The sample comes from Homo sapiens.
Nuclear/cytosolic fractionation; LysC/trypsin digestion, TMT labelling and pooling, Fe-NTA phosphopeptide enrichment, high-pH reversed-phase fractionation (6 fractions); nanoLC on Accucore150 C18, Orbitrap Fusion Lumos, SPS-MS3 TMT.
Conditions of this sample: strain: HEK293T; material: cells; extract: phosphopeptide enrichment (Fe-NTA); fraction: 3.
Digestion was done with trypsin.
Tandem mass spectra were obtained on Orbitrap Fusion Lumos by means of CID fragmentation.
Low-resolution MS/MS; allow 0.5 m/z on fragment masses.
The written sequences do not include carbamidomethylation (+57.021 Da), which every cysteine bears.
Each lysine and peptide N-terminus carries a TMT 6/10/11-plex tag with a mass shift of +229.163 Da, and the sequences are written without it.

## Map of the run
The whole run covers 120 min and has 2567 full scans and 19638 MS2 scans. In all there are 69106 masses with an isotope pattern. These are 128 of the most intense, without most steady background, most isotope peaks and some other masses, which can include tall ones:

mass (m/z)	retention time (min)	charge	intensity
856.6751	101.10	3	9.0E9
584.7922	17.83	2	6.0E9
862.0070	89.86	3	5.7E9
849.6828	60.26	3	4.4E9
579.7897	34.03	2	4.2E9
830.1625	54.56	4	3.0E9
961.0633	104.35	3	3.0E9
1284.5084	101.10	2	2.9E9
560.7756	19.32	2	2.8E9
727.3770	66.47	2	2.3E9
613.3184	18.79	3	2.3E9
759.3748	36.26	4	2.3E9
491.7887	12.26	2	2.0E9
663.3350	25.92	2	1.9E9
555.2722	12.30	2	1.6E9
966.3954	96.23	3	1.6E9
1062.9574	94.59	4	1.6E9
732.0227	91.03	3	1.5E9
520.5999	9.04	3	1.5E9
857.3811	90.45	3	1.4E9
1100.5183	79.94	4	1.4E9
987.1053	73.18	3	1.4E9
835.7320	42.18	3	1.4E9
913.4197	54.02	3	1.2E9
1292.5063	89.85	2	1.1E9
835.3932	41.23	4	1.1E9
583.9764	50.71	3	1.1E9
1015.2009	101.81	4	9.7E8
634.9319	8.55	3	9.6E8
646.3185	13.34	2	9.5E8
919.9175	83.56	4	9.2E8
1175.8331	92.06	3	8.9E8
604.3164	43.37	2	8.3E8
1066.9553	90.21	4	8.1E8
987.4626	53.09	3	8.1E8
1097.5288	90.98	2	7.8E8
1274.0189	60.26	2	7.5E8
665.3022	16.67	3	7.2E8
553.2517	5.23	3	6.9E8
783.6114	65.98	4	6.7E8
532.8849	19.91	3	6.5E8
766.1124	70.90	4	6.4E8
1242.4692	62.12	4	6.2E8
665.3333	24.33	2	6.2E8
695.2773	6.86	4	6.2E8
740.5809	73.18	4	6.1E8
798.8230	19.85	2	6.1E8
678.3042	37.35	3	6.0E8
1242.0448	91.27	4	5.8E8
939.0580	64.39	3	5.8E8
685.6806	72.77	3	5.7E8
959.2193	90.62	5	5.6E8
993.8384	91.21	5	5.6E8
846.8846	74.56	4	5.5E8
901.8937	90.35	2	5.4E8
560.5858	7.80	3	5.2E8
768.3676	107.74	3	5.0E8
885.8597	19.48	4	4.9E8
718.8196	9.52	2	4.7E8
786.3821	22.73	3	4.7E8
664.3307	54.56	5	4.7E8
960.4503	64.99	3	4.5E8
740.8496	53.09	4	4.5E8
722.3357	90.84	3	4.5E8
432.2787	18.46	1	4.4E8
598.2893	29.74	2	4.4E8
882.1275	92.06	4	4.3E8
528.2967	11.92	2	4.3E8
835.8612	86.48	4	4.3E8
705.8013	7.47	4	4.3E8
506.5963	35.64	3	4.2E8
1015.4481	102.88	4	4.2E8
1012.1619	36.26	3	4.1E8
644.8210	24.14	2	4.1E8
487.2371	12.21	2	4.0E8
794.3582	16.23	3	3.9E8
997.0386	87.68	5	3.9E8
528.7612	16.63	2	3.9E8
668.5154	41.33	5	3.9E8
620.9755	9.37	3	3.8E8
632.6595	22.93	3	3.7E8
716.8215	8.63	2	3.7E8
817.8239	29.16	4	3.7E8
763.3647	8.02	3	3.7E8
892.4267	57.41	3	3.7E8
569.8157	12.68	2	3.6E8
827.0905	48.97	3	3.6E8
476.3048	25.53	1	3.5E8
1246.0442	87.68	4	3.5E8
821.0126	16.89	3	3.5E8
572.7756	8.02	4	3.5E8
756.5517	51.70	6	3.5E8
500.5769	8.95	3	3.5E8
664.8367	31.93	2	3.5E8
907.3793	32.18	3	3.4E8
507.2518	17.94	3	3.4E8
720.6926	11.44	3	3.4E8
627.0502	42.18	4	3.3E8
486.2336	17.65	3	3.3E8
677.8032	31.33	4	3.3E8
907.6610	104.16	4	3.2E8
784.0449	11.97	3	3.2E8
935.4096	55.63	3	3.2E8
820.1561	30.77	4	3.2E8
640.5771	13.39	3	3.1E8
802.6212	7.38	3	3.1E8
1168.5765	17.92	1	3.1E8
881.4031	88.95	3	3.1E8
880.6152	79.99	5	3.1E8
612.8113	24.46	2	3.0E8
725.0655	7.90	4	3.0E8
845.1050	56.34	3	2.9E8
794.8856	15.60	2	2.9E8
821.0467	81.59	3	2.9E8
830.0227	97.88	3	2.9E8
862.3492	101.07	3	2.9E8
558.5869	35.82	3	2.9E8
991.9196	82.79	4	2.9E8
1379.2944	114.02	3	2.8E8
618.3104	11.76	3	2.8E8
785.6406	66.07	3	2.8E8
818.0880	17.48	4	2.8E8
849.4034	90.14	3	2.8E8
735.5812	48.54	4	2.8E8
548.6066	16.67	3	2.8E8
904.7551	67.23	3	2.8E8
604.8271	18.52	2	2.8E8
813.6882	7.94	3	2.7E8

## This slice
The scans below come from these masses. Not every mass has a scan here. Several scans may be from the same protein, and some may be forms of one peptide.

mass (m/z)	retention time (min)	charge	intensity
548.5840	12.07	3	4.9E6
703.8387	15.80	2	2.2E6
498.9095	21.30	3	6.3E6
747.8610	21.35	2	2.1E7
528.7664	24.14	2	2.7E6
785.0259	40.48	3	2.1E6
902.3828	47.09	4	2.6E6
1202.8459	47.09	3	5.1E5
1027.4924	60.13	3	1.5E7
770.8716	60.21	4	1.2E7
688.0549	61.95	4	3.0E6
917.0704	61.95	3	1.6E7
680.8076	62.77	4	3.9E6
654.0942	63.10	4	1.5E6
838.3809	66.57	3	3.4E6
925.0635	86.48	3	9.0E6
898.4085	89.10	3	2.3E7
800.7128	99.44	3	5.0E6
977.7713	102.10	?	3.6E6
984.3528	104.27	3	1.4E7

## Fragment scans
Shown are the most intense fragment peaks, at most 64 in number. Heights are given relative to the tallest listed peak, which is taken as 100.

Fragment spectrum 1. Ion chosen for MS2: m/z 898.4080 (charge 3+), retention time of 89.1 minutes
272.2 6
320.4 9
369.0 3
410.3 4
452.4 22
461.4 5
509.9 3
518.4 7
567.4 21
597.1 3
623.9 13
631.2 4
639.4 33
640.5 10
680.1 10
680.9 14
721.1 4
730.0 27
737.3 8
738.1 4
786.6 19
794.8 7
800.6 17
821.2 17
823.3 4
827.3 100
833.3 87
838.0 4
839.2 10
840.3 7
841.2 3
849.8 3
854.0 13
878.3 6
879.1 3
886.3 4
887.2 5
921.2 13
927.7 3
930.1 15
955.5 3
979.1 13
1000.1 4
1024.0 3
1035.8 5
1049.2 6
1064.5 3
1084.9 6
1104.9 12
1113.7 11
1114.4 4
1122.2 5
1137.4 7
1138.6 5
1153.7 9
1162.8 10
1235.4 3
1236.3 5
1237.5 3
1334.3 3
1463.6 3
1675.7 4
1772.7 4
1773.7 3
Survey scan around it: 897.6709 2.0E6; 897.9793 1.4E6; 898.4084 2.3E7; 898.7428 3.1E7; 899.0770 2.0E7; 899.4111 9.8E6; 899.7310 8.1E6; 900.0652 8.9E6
Assignments:
- y2 +PR, 272.2
- y5 +ASS(ph), 597.1
- y8 +DNE, 955.5
- y9 +S(ph), 1122.2
- y10 +L, 1235.4
- y11 +V, 1334.3
- y14 +DII, 1675.7
- y15 +P, 1772.7
- y15++, 887.2
- y17++ +PS, 979.1
- b4, 737.3
- b7++ +PSP, 509.9
- b8++ +D, 567.4
- b9++ +I, 623.9
- b10++ +I, 680.1
- b11++ +V, 730.0
- b12++ +L, 786.6
- b14++ +S(ph)D, 927.7
- b16++ +NE, 1049.2
- y10-H3PO4, 1137.4
- y15-H3PO4++, 838.0
- b4-H3PO4, 639.4
- b4-H3PO4++, 320.4
- b6-H2O++, 452.4
- b8-H3PO4++, 518.4
- b10-H3PO4++, 631.2
- b13-H3PO4++, 821.2
- b16-H3PO4++, 1000.1
- b19-H3PO4++, 1162.8
- y17-H3PO4++ or y16++, 930.1
- b4-H3PO4 iso1, 640.5
- y10-H3PO4 iso1, 1138.6
- y15 iso1, 1773.7
Proposed sequence: GRLT(ph)PSPDIIVLS(ph)DNEASS(ph)PR (50%); alternatively GRLTPS(ph)PDIIVLS(ph)DNEASS(ph)PR (35%); alternatively none of these (15%)
Protein: Transcriptional repressor p66-beta (GATAD2B, Q8WXI9)

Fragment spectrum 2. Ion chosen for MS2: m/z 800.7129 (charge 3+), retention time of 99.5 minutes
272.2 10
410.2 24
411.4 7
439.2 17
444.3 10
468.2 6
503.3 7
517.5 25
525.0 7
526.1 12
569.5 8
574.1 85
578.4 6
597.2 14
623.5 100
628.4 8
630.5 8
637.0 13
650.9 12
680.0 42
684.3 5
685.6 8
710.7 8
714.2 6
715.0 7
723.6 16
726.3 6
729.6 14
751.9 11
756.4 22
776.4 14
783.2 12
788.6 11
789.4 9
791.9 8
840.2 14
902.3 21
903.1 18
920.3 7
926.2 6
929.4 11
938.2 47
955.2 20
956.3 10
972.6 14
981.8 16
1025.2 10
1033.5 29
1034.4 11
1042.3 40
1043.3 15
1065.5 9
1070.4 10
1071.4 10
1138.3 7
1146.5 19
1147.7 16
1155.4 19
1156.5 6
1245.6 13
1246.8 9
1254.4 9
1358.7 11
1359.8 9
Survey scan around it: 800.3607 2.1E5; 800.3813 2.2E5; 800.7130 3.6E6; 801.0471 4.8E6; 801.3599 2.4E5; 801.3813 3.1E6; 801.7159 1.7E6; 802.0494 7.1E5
Assignments:
- y2 +PR, 272.2
- y3 +S(ph), 439.2
- y4 +S, 526.1
- y5 +A, 597.2
- y6 +E, 726.3
- y7 +N, 840.2
- y8 +D, 955.2
- y9 +S, 1042.3
- y10 +L, 1155.4
- y10++, 578.4
- y11 +V, 1254.4
- y12++ +I, 684.3
- b2 +LT, 444.3
- b6, 920.3
- b7 +I, 1033.5
- b8 +I, 1146.5
- b9 +V, 1245.6
- b9++, 623.5
- b10 +L, 1358.7
- b10++, 680.0
- b11++ +S, 723.6
- b16++, 981.8
- b7-H3PO4++, 468.2
- b11-H2O++, 714.2
- b16-H2O++, 972.6
- b9-H3PO4++ or b8++, 574.1
- b6-H2O or b14++, 902.3
- b15++ or y8-NH3, 938.2
- y8 iso1, 956.3
- b7 iso1, 1034.4
- y9 iso1, 1043.3
- b9 iso1, 1246.8
- b10 iso1, 1359.8
Proposed sequence: LTPS(ph)PDIIVLSDNEASS(ph)PR (80%); alternatively LTPS(ph)PDIIVLSDNEAS(ph)SPR (10%); alternatively LT(ph)PSPDIIVLSDNEASS(ph)PR (5%)
Protein: Transcriptional repressor p66-beta (GATAD2B, Q8WXI9)

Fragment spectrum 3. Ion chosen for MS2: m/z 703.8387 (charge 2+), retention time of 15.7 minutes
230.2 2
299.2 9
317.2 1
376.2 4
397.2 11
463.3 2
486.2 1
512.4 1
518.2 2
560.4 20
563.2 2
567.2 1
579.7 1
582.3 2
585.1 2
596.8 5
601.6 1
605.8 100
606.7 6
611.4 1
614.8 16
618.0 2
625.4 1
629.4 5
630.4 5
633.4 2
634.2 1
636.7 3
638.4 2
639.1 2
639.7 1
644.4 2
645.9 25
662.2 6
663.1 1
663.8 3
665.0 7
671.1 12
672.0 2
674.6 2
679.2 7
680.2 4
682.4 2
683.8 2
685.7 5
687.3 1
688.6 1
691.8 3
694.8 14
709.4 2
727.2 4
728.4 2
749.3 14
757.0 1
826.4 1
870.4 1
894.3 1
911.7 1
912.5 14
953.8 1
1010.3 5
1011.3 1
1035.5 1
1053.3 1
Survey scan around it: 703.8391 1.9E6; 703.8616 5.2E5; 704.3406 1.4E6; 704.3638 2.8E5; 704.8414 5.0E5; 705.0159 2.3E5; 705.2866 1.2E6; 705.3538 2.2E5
Assignments:
- y1 +K, 376.2
- y3 +PS, 560.4
- y4 +S(ph), 727.2
- y7 +PSV, 1010.3
- b1 +S(ph), 397.2
- y4-H3PO4, 629.4
- y4-H2O, 709.4
- y7-H3PO4, 912.5
- b4-H3PO4, 582.3
- b4-H2O, 662.2
- b5-H3PO4, 749.3
- precursor-H2O++, 694.8
- b4-H2O iso1, 663.1
- y7 iso1, 1011.3
Proposed sequence: S(ph)PSVS(ph)PSK (99%)
Protein: Syndetin (VPS50, Q96JG6)

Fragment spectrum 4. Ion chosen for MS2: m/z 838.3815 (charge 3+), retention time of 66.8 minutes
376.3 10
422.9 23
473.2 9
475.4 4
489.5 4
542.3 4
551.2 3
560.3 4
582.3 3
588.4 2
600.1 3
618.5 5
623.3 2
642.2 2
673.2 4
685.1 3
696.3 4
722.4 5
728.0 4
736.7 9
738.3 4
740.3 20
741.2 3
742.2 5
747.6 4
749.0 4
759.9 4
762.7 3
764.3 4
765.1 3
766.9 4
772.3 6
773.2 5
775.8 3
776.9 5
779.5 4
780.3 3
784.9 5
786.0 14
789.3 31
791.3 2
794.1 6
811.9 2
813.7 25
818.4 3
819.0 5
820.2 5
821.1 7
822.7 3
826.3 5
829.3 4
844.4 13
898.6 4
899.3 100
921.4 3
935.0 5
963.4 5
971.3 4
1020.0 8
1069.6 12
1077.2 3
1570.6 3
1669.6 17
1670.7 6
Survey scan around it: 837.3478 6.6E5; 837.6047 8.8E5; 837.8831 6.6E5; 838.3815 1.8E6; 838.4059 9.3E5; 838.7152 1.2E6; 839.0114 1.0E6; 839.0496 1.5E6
Assignments:
- y1 +K, 376.3
- y2 +L, 489.5
- y4 +EE, 747.6
- y5 +P, 844.4
- y5++, 422.9
- b3 +SAY, 551.2
- b11, 1570.6
- b11++, 786.0
- b12 +V, 1669.6
- b16++, 1069.6
- b5-NH3, 791.3
- b11-H3PO4++, 736.7
- b14-H3PO4++, 899.3
- b12 iso1, 1670.7
Proposed sequence: SAYQEYDS(ph)DSDVPEELK (70%); alternatively SAYQEYDSDS(ph)DVPEELK (25%)
Protein: Syndetin (VPS50, Q96JG6)

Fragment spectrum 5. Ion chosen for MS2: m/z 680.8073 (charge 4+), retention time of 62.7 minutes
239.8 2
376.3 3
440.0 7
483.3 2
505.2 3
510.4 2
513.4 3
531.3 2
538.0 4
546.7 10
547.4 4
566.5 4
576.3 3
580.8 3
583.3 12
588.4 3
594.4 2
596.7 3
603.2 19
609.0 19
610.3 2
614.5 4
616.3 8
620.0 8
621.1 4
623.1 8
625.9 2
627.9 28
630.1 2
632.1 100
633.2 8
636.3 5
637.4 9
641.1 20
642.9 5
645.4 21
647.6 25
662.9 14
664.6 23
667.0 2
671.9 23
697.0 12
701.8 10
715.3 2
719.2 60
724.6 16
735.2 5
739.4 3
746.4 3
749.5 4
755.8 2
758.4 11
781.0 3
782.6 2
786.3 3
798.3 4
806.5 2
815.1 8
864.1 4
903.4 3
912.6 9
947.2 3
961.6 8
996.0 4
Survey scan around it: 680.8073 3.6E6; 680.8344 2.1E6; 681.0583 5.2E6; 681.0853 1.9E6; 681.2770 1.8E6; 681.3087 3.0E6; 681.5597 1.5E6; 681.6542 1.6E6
Assignments:
- y15+++, 609.0
- y17+++ +PS(ph), 697.0
- b3 +LST, 531.3
- y17-H3PO4++, 996.0
- b3-H2O, 513.4
- b10-H3PO4++, 625.9
- y16-H3PO4+++ or b4, 632.1
- y16+++ or y17-H3PO4+++, 664.6
Proposed sequence: LSTTPS(ph)PTSS(ph)LHEDGVEDFRR (35%); alternatively LSTTPS(ph)PTS(ph)SLHEDGVEDFRR (30%); alternatively LSTTPS(ph)PT(ph)SSLHEDGVEDFRR (10%); alternatively none of these (25%)
Protein: TOX high mobility group box family member 4 (TOX4, O94842), if the peptide is right

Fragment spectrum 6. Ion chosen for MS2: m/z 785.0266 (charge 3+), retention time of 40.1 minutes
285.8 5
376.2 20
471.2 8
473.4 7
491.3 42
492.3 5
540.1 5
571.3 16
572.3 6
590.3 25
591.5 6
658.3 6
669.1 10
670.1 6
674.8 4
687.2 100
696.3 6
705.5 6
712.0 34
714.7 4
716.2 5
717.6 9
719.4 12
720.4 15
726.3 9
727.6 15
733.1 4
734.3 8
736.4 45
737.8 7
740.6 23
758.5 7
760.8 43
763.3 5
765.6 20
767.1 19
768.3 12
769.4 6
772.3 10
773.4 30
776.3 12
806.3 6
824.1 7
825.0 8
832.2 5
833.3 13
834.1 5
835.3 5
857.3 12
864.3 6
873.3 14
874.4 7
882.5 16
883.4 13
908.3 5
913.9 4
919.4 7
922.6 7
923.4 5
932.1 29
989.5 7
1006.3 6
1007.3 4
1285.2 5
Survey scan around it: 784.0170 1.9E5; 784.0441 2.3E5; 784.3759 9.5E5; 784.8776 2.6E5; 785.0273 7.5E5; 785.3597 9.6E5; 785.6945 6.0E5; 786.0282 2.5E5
Assignments:
- y1 +K, 376.2
- y2 +D, 491.3
- y3 +V, 590.3
- y4 +E, 719.4
- y11++, 717.6
- b3 +ELV, 571.3
- b4 +S, 658.3
- b7 +SSS, 919.4
- b13++, 734.3
- b15++ +S(ph)E, 882.5
- b16++ +V, 932.1
- b15-H3PO4++, 833.3
- b15-H2O++, 873.3
- y2 iso1, 492.3
- y3 iso1, 591.5
Proposed sequence: ELVSSSSSGSDSDS(ph)EVDK (30%); alternatively ELVSSSSSGS(ph)DSDSEVDK (20%); alternatively ELVSSSSSGSDS(ph)DSEVDK (20%); alternatively ELVSSSSS(ph)GSDSDSEVDK (20%)
Protein: Activated RNA polymerase II transcriptional coactivator p15 (SUB1, P53999)

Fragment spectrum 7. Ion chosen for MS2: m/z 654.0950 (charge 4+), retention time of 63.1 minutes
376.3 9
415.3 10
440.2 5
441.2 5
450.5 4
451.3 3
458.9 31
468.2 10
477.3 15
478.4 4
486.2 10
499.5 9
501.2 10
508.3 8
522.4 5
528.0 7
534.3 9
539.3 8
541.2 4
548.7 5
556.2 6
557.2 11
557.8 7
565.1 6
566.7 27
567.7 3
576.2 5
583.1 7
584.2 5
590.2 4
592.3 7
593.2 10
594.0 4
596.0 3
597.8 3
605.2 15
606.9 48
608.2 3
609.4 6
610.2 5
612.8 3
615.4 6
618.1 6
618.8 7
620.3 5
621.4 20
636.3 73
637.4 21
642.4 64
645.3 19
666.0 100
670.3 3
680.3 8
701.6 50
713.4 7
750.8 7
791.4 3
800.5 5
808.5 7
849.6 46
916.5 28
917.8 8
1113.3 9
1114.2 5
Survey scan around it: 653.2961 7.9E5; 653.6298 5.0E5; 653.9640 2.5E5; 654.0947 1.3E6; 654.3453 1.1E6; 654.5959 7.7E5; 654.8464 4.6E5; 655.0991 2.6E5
Assignments:
- y1 +K, 376.3
- y2 +T, 477.3
- y3 +V, 576.2
- y6 +PNE, 916.5
- y6++, 458.9
- y8++ +GK, 666.0
- y9++ +A, 701.6
- y9+++, 468.2
- y10+++ +V, 501.2
- y11++ +D, 808.5
- y11+++, 539.3
- b7, 1113.3
- b8++ +V, 606.9
- b9++ +A, 642.4
- b11++ +GK, 849.6
- b9-H3PO4++, 593.2
- b11-H3PO4++, 800.5
- y2 iso1, 478.4
- b7 iso1, 1114.2
Proposed sequence: EEETS(ph)IDVAGKPNEVTK (60%); alternatively EEET(ph)SIDVAGKPNEVTK (40%)
Protein: Monocarboxylate transporter 1 (SLC16A1, P53985)

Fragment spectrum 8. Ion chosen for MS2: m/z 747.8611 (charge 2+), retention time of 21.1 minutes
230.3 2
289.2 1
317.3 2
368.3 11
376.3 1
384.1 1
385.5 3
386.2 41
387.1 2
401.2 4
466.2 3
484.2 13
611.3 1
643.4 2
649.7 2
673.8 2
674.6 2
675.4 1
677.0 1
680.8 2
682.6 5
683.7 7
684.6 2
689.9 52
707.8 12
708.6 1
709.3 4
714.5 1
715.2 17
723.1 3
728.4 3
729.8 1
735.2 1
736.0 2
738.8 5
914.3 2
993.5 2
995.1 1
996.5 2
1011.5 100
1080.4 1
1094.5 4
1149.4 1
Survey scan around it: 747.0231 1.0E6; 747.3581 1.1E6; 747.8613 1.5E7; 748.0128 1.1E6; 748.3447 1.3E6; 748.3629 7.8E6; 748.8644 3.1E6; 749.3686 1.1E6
Assignments:
- y3 +PER, 401.2
- y9, 1011.5
- b1 +S, 317.3
- b2 +S(ph), 484.2
- b8, 1094.5
- b2-H3PO4, 386.2
- b2-H2O, 466.2
- b8-H3PO4, 996.5
- precursor-H2O++, 738.8
- b2-H3PO4 iso1, 387.1
Proposed sequence: SS(ph)PPPGYVPER (98%)
Protein: Mitogen-activated protein kinase kinase kinase 3 (MAP3K3, Q99759)

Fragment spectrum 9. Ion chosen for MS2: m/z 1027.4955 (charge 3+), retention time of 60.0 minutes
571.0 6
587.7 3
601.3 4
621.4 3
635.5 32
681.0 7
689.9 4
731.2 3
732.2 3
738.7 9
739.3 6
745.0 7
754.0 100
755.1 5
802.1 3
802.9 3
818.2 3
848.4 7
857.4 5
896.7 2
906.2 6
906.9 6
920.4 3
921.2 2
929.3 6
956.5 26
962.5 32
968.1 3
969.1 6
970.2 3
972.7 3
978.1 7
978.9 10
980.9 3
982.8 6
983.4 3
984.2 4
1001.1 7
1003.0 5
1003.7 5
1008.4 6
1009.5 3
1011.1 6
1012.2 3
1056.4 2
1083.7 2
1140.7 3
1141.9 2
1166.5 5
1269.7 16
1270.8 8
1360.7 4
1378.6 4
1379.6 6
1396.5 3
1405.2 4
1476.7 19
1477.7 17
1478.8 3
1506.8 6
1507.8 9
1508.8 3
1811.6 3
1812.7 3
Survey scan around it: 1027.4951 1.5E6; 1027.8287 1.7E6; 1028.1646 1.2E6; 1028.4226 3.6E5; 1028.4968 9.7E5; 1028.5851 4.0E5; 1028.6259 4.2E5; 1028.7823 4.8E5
Assignments:
- y12, 1379.6
- y13 +P, 1476.7
- y13++, 738.7
- y16 +PGT(ph), 1811.6
- b7, 1140.7
- b7++, 571.0
- b8 +E, 1269.7
- b8++, 635.5
- y13-H3PO4, 1378.6
- y13-H3PO4++, 689.9
- y16-H3PO4++, 857.4
- b11-H3PO4, 1506.8
- b11-H3PO4++, 754.0
- b15-H3PO4++, 978.1
- b7 iso1, 1141.9
- b8 iso1, 1270.8
- y13 iso1, 1477.7
- y16 iso1, 1812.7
Proposed sequence: KAPAGQEEPGT(ph)PPSS(ph)PLSAEQLDR (60%); alternatively KAPAGQEEPGT(ph)PPS(ph)SPLSAEQLDR (25%)
Protein: Uracil-DNA glycosylase (UNG, P13051)

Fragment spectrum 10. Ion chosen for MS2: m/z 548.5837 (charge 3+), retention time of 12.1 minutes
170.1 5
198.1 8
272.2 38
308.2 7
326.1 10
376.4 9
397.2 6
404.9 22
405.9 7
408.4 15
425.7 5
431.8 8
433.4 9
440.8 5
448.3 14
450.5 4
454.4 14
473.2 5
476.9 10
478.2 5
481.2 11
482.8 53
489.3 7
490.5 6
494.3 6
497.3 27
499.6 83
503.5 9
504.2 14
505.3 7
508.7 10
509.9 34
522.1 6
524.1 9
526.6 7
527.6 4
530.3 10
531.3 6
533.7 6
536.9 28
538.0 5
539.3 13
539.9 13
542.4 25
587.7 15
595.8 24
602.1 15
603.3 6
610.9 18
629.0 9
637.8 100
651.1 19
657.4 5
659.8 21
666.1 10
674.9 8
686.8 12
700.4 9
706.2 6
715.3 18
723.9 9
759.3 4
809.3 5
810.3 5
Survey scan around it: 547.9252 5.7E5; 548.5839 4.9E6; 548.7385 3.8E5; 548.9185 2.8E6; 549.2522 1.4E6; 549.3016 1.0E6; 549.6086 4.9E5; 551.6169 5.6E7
Assignments: none made
Proposed sequence: unassigned

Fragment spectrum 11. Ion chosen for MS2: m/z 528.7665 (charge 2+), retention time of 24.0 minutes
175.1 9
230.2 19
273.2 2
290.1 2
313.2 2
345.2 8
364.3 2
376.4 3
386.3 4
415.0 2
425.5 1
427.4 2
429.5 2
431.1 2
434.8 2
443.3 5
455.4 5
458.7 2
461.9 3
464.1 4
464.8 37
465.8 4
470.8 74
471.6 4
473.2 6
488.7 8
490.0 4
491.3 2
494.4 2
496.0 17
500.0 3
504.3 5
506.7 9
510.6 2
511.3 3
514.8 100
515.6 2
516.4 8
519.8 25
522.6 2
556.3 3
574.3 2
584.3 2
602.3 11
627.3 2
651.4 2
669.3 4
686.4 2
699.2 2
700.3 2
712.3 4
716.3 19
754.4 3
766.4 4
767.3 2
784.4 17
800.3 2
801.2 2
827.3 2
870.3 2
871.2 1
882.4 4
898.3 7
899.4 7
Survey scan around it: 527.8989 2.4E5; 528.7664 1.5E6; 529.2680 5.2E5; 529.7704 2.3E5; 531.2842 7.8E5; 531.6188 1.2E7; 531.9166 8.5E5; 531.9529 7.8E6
Assignments: none made
Proposed sequence: unassigned

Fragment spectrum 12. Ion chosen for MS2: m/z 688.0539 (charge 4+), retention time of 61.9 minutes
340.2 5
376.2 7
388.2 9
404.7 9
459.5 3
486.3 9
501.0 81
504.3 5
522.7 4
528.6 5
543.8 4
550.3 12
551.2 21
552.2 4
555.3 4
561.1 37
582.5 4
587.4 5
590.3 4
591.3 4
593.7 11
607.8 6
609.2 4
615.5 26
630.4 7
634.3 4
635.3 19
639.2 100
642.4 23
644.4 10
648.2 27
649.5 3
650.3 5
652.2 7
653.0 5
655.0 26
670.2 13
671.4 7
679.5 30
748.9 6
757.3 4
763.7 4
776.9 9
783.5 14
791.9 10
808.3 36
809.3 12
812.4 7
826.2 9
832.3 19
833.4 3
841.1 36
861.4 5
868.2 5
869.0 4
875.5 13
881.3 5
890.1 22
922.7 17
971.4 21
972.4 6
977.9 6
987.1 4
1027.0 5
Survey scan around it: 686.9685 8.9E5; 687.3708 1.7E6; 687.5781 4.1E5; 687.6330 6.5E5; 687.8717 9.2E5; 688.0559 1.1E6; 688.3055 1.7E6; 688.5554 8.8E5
Assignments:
- y6++, 501.0
- y7++ +V, 550.3
- y10++ +DS(ph)D, 748.9
- y11++ +S(ph), 832.3
- y12++ +D, 890.1
- y12+++, 593.7
- y13+++ +Y, 648.2
- b2 +SA, 388.2
- b3 +Y, 551.2
- b5 +QE, 808.3
- b6++ +Y, 486.3
- b12++, 875.5
- y11-H3PO4++, 783.5
- y12-H3PO4++, 841.1
- y12-H3PO4+++, 561.1
- y13-H3PO4++, 922.7
- y14-H3PO4++, 987.1
- b11-H3PO4++, 776.9
- b12-H3PO4++ or b11++, 826.2
- b6 or y13++, 971.4
- b3 iso1, 552.2
- b5 iso1, 809.3
Proposed sequence: SAYQEYDS(ph)DS(ph)DVPEELKR (99%)
Protein: Syndetin (VPS50, Q96JG6)

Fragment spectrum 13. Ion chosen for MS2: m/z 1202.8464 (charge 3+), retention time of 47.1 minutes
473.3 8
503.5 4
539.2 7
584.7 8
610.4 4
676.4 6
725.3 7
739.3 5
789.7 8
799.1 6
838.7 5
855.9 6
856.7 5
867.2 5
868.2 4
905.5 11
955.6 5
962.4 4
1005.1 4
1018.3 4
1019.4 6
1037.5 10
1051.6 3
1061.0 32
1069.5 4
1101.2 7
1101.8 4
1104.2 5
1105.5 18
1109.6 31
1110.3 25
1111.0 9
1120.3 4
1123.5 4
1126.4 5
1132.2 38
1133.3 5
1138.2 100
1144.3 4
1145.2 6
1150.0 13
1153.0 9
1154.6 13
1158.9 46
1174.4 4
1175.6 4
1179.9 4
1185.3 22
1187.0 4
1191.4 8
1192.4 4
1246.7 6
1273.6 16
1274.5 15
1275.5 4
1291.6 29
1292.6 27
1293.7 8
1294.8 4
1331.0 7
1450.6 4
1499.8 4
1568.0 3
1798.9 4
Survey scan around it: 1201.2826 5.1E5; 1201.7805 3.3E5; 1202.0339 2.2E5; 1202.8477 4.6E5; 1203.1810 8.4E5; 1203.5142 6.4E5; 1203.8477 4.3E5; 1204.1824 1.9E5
Assignments:
- y2 +YK, 539.2
- y3 +A, 610.4
- y4 +E, 739.3
- y9++, 725.3
- y13++, 962.4
- y15++ +NT(ph), 1110.3
- y16++ +P, 1158.9
- b10, 1105.5
- b12 +SV, 1291.6
- b16, 1798.9
- y9-H3PO4++, 676.4
- y12-H3PO4++, 855.9
- y15-H3PO4++, 1061.0
- b12-H2O, 1273.6
- b12-H2O iso1, 1274.5
- b12 iso1, 1292.6
Proposed sequence: ANSIGSTSASSVPNT(ph)DDEDS(ph)DYHQEAYK (95%)
Protein: Max-like protein X (MLX, Q9UH92)

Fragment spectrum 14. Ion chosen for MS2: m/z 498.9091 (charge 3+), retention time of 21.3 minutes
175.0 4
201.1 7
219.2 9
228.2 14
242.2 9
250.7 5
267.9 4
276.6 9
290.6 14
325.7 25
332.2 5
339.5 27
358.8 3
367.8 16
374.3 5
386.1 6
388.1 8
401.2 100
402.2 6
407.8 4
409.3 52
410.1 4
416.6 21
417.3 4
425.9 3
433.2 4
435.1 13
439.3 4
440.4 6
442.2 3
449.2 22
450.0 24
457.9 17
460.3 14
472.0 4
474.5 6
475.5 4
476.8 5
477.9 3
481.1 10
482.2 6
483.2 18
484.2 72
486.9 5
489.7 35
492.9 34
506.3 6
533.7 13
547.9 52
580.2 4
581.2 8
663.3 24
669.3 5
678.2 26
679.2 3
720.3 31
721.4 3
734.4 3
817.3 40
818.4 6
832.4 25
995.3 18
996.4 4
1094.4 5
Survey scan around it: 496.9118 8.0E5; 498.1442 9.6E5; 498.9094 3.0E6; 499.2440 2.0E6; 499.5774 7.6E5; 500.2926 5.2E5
The same neutral mass as scan 8, at another charge and at about the same time. Shared peaks include that scan's b2, b8 and y3.
Assignments:
- y1 +R, 175.0
- y3 +PE, 401.2
- y3++, 201.1
- y4++ +V, 250.7
- y5 +Y, 663.3
- y5++, 332.2
- y6 +G, 720.3
- y7 +P, 817.3
- y7++, 409.3
- y8++ +P, 457.9
- y9++ +P, 506.3
- b2 +SS(ph), 484.2
- b3 +P, 581.2
- b4 +P, 678.2
- b5++ +P, 388.1
- b6 +G, 832.4
- b6++, 416.6
- b7 +Y, 995.3
- b8 +V, 1094.4
- b8++, 547.9
- b2-H3PO4, 386.1
- b4-H3PO4, 580.2
- b6-H3PO4, 734.4
- b6-H3PO4++, 367.8
- b5-H3PO4++ or b4++, 339.5
- b3-H3PO4 or y4-NH3, 483.2
- precursor-H2O+++, 492.9
- y3 iso1, 402.2
- b4 iso1, 679.2
- y6 iso1, 721.4
- y7 iso1, 818.4
Proposed sequence: SS(ph)PPPGYVPER (75%); alternatively S(ph)SPPPGYVPER (20%)
Protein: Mitogen-activated protein kinase kinase kinase 3 (MAP3K3, Q99759)

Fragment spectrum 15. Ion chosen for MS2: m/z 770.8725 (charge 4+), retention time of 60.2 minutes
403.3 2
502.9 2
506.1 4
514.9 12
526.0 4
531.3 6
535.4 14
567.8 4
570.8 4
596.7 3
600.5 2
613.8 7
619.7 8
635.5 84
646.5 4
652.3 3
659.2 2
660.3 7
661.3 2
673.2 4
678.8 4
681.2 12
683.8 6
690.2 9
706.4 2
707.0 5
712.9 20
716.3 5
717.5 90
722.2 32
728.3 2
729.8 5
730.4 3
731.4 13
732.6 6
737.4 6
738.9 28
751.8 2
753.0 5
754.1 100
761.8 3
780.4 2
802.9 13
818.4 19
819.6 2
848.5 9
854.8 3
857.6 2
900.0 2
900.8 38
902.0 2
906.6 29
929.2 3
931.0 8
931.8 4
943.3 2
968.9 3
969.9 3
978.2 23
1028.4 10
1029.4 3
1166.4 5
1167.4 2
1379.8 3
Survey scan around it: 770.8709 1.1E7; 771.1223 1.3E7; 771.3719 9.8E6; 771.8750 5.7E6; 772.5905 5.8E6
Assignments:
- y3 +LDR, 403.3
- y4 +Q, 531.3
- y5 +E, 660.3
- y6 +A, 731.4
- y7 +S, 818.4
- y9 +PL, 1028.4
- y9++, 514.9
- y12++ +PSS(ph), 690.2
- y13++ +P, 738.9
- y16++ +PGT(ph), 906.6
- b7++, 570.8
- b8++ +E, 635.5
- b9++ +P, 683.8
- b10++ +G, 712.9
- b13++ +T(ph)PP, 900.0
- y14-H3PO4++, 780.4
- b3-H2O, 737.4
- b11-H3PO4++, 754.1
- b15-H3PO4++, 978.2
- b11++ or b12-H3PO4++, 802.9
- y5 iso1, 661.3
- y7 iso1, 819.6
- y9 iso1, 1029.4
Proposed sequence: KAPAGQEEPGT(ph)PPSS(ph)PLSAEQLDR (85%); alternatively KAPAGQEEPGT(ph)PPS(ph)SPLSAEQLDR (10%)
Protein: Uracil-DNA glycosylase (UNG, P13051)

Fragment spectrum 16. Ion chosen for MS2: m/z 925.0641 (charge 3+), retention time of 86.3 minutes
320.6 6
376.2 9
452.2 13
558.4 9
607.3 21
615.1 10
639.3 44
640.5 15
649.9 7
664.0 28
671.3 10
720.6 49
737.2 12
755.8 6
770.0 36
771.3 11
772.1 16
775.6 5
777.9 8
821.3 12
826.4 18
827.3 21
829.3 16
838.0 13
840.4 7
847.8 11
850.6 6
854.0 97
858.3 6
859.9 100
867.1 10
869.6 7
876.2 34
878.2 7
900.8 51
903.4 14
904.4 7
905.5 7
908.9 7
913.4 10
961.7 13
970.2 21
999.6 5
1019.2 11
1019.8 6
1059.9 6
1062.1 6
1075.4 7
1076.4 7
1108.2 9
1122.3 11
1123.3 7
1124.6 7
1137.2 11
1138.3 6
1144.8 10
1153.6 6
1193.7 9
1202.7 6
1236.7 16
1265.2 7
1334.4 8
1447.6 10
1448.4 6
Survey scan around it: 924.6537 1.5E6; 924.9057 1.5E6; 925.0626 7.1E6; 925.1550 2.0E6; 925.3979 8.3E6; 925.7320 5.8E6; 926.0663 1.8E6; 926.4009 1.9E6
Assignments:
- y7, 840.4
- y9 +S(ph)D, 1122.3
- y11 +VL, 1334.4
- y12 +I, 1447.6
- y17++, 1019.2
- b4, 737.2
- b8++, 607.3
- b9++ +I, 664.0
- b10++ +I, 720.6
- b11++ +V, 770.0
- b12++ +L, 826.4
- b17++, 1124.6
- y11-H3PO4, 1236.7
- y15-H3PO4++, 838.0
- b4-H3PO4, 639.3
- b4-H3PO4++, 320.6
- b6-H3PO4, 903.4
- b6-H3PO4++, 452.2
- b8-H3PO4++, 558.4
- b9-H3PO4++, 615.1
- b10-H3PO4++, 671.3
- b12-H3PO4++, 777.9
- b13-H2O++, 900.8
- b17-H3PO4++, 1075.4
- b19-H3PO4++, 1202.7
- y16++ or y17-H3PO4++, 970.2
- b6-H3PO4 iso1, 904.4
- y9 iso1, 1123.3
- y12 iso1, 1448.4
Proposed sequence: GRLT(ph)PS(ph)PDIIVLS(ph)DNEASS(ph)PR (60%); alternatively GRLT(ph)PS(ph)PDIIVLSDNEAS(ph)S(ph)PR (20%); alternatively GRLT(ph)PS(ph)PDIIVLS(ph)DNEAS(ph)SPR (15%)
Protein: Transcriptional repressor p66-beta (GATAD2B, Q8WXI9)

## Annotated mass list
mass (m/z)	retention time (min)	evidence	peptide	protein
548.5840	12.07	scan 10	no label	-
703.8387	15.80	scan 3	S(ph)PSVS(ph)PSK	VPS50
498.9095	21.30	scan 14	SS(ph)PPPGYVPER (site uncertain)	MAP3K3
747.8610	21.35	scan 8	SS(ph)PPPGYVPER	MAP3K3
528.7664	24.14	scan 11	no label	-
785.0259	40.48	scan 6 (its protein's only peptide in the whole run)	ELVSSSSSGSDSDS(ph)EVDK (site uncertain)	SUB1 (rests on one peptide)
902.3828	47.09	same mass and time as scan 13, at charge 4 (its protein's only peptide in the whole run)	ANSIGSTSASSVPNT(ph)DDEDS(ph)DYHQEAYK	MLX (rests on one peptide)
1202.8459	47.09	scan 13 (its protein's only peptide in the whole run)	ANSIGSTSASSVPNT(ph)DDEDS(ph)DYHQEAYK	MLX (rests on one peptide)
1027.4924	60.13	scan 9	KAPAGQEEPGT(ph)PPSS(ph)PLSAEQLDR (site uncertain)	UNG
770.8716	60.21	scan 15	KAPAGQEEPGT(ph)PPSS(ph)PLSAEQLDR (site uncertain)	UNG
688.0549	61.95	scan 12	SAYQEYDS(ph)DS(ph)DVPEELKR	VPS50
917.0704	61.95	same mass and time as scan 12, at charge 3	SAYQEYDS(ph)DS(ph)DVPEELKR	VPS50
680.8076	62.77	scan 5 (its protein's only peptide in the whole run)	LSTTPS(ph)PTSS(ph)LHEDGVEDFRR (only a guess)	TOX4, if the peptide is right (rests on one peptide)
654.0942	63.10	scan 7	EEETS(ph)IDVAGKPNEVTK (site uncertain)	SLC16A1
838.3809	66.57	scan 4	SAYQEYDS(ph)DSDVPEELK (site uncertain)	VPS50
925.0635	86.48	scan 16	GRLT(ph)PS(ph)PDIIVLS(ph)DNEASS(ph)PR (site uncertain)	GATAD2B
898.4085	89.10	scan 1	GRLT(ph)PSPDIIVLS(ph)DNEASS(ph)PR (site uncertain)	GATAD2B
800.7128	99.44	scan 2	LTPS(ph)PDIIVLSDNEASS(ph)PR (site uncertain)	GATAD2B
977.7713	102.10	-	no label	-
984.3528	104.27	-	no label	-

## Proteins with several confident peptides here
- Scans 1, 2 and 16: 2 peptides of Transcriptional repressor p66-beta (GATAD2B, Q8WXI9). These scans cover residues 117-137 of its 593 residues.
- Scans 3, 4 and 12: 3 peptides of Syndetin (VPS50, Q96JG6). These scans cover residues 494-501 and 552-569 of its 964 residues.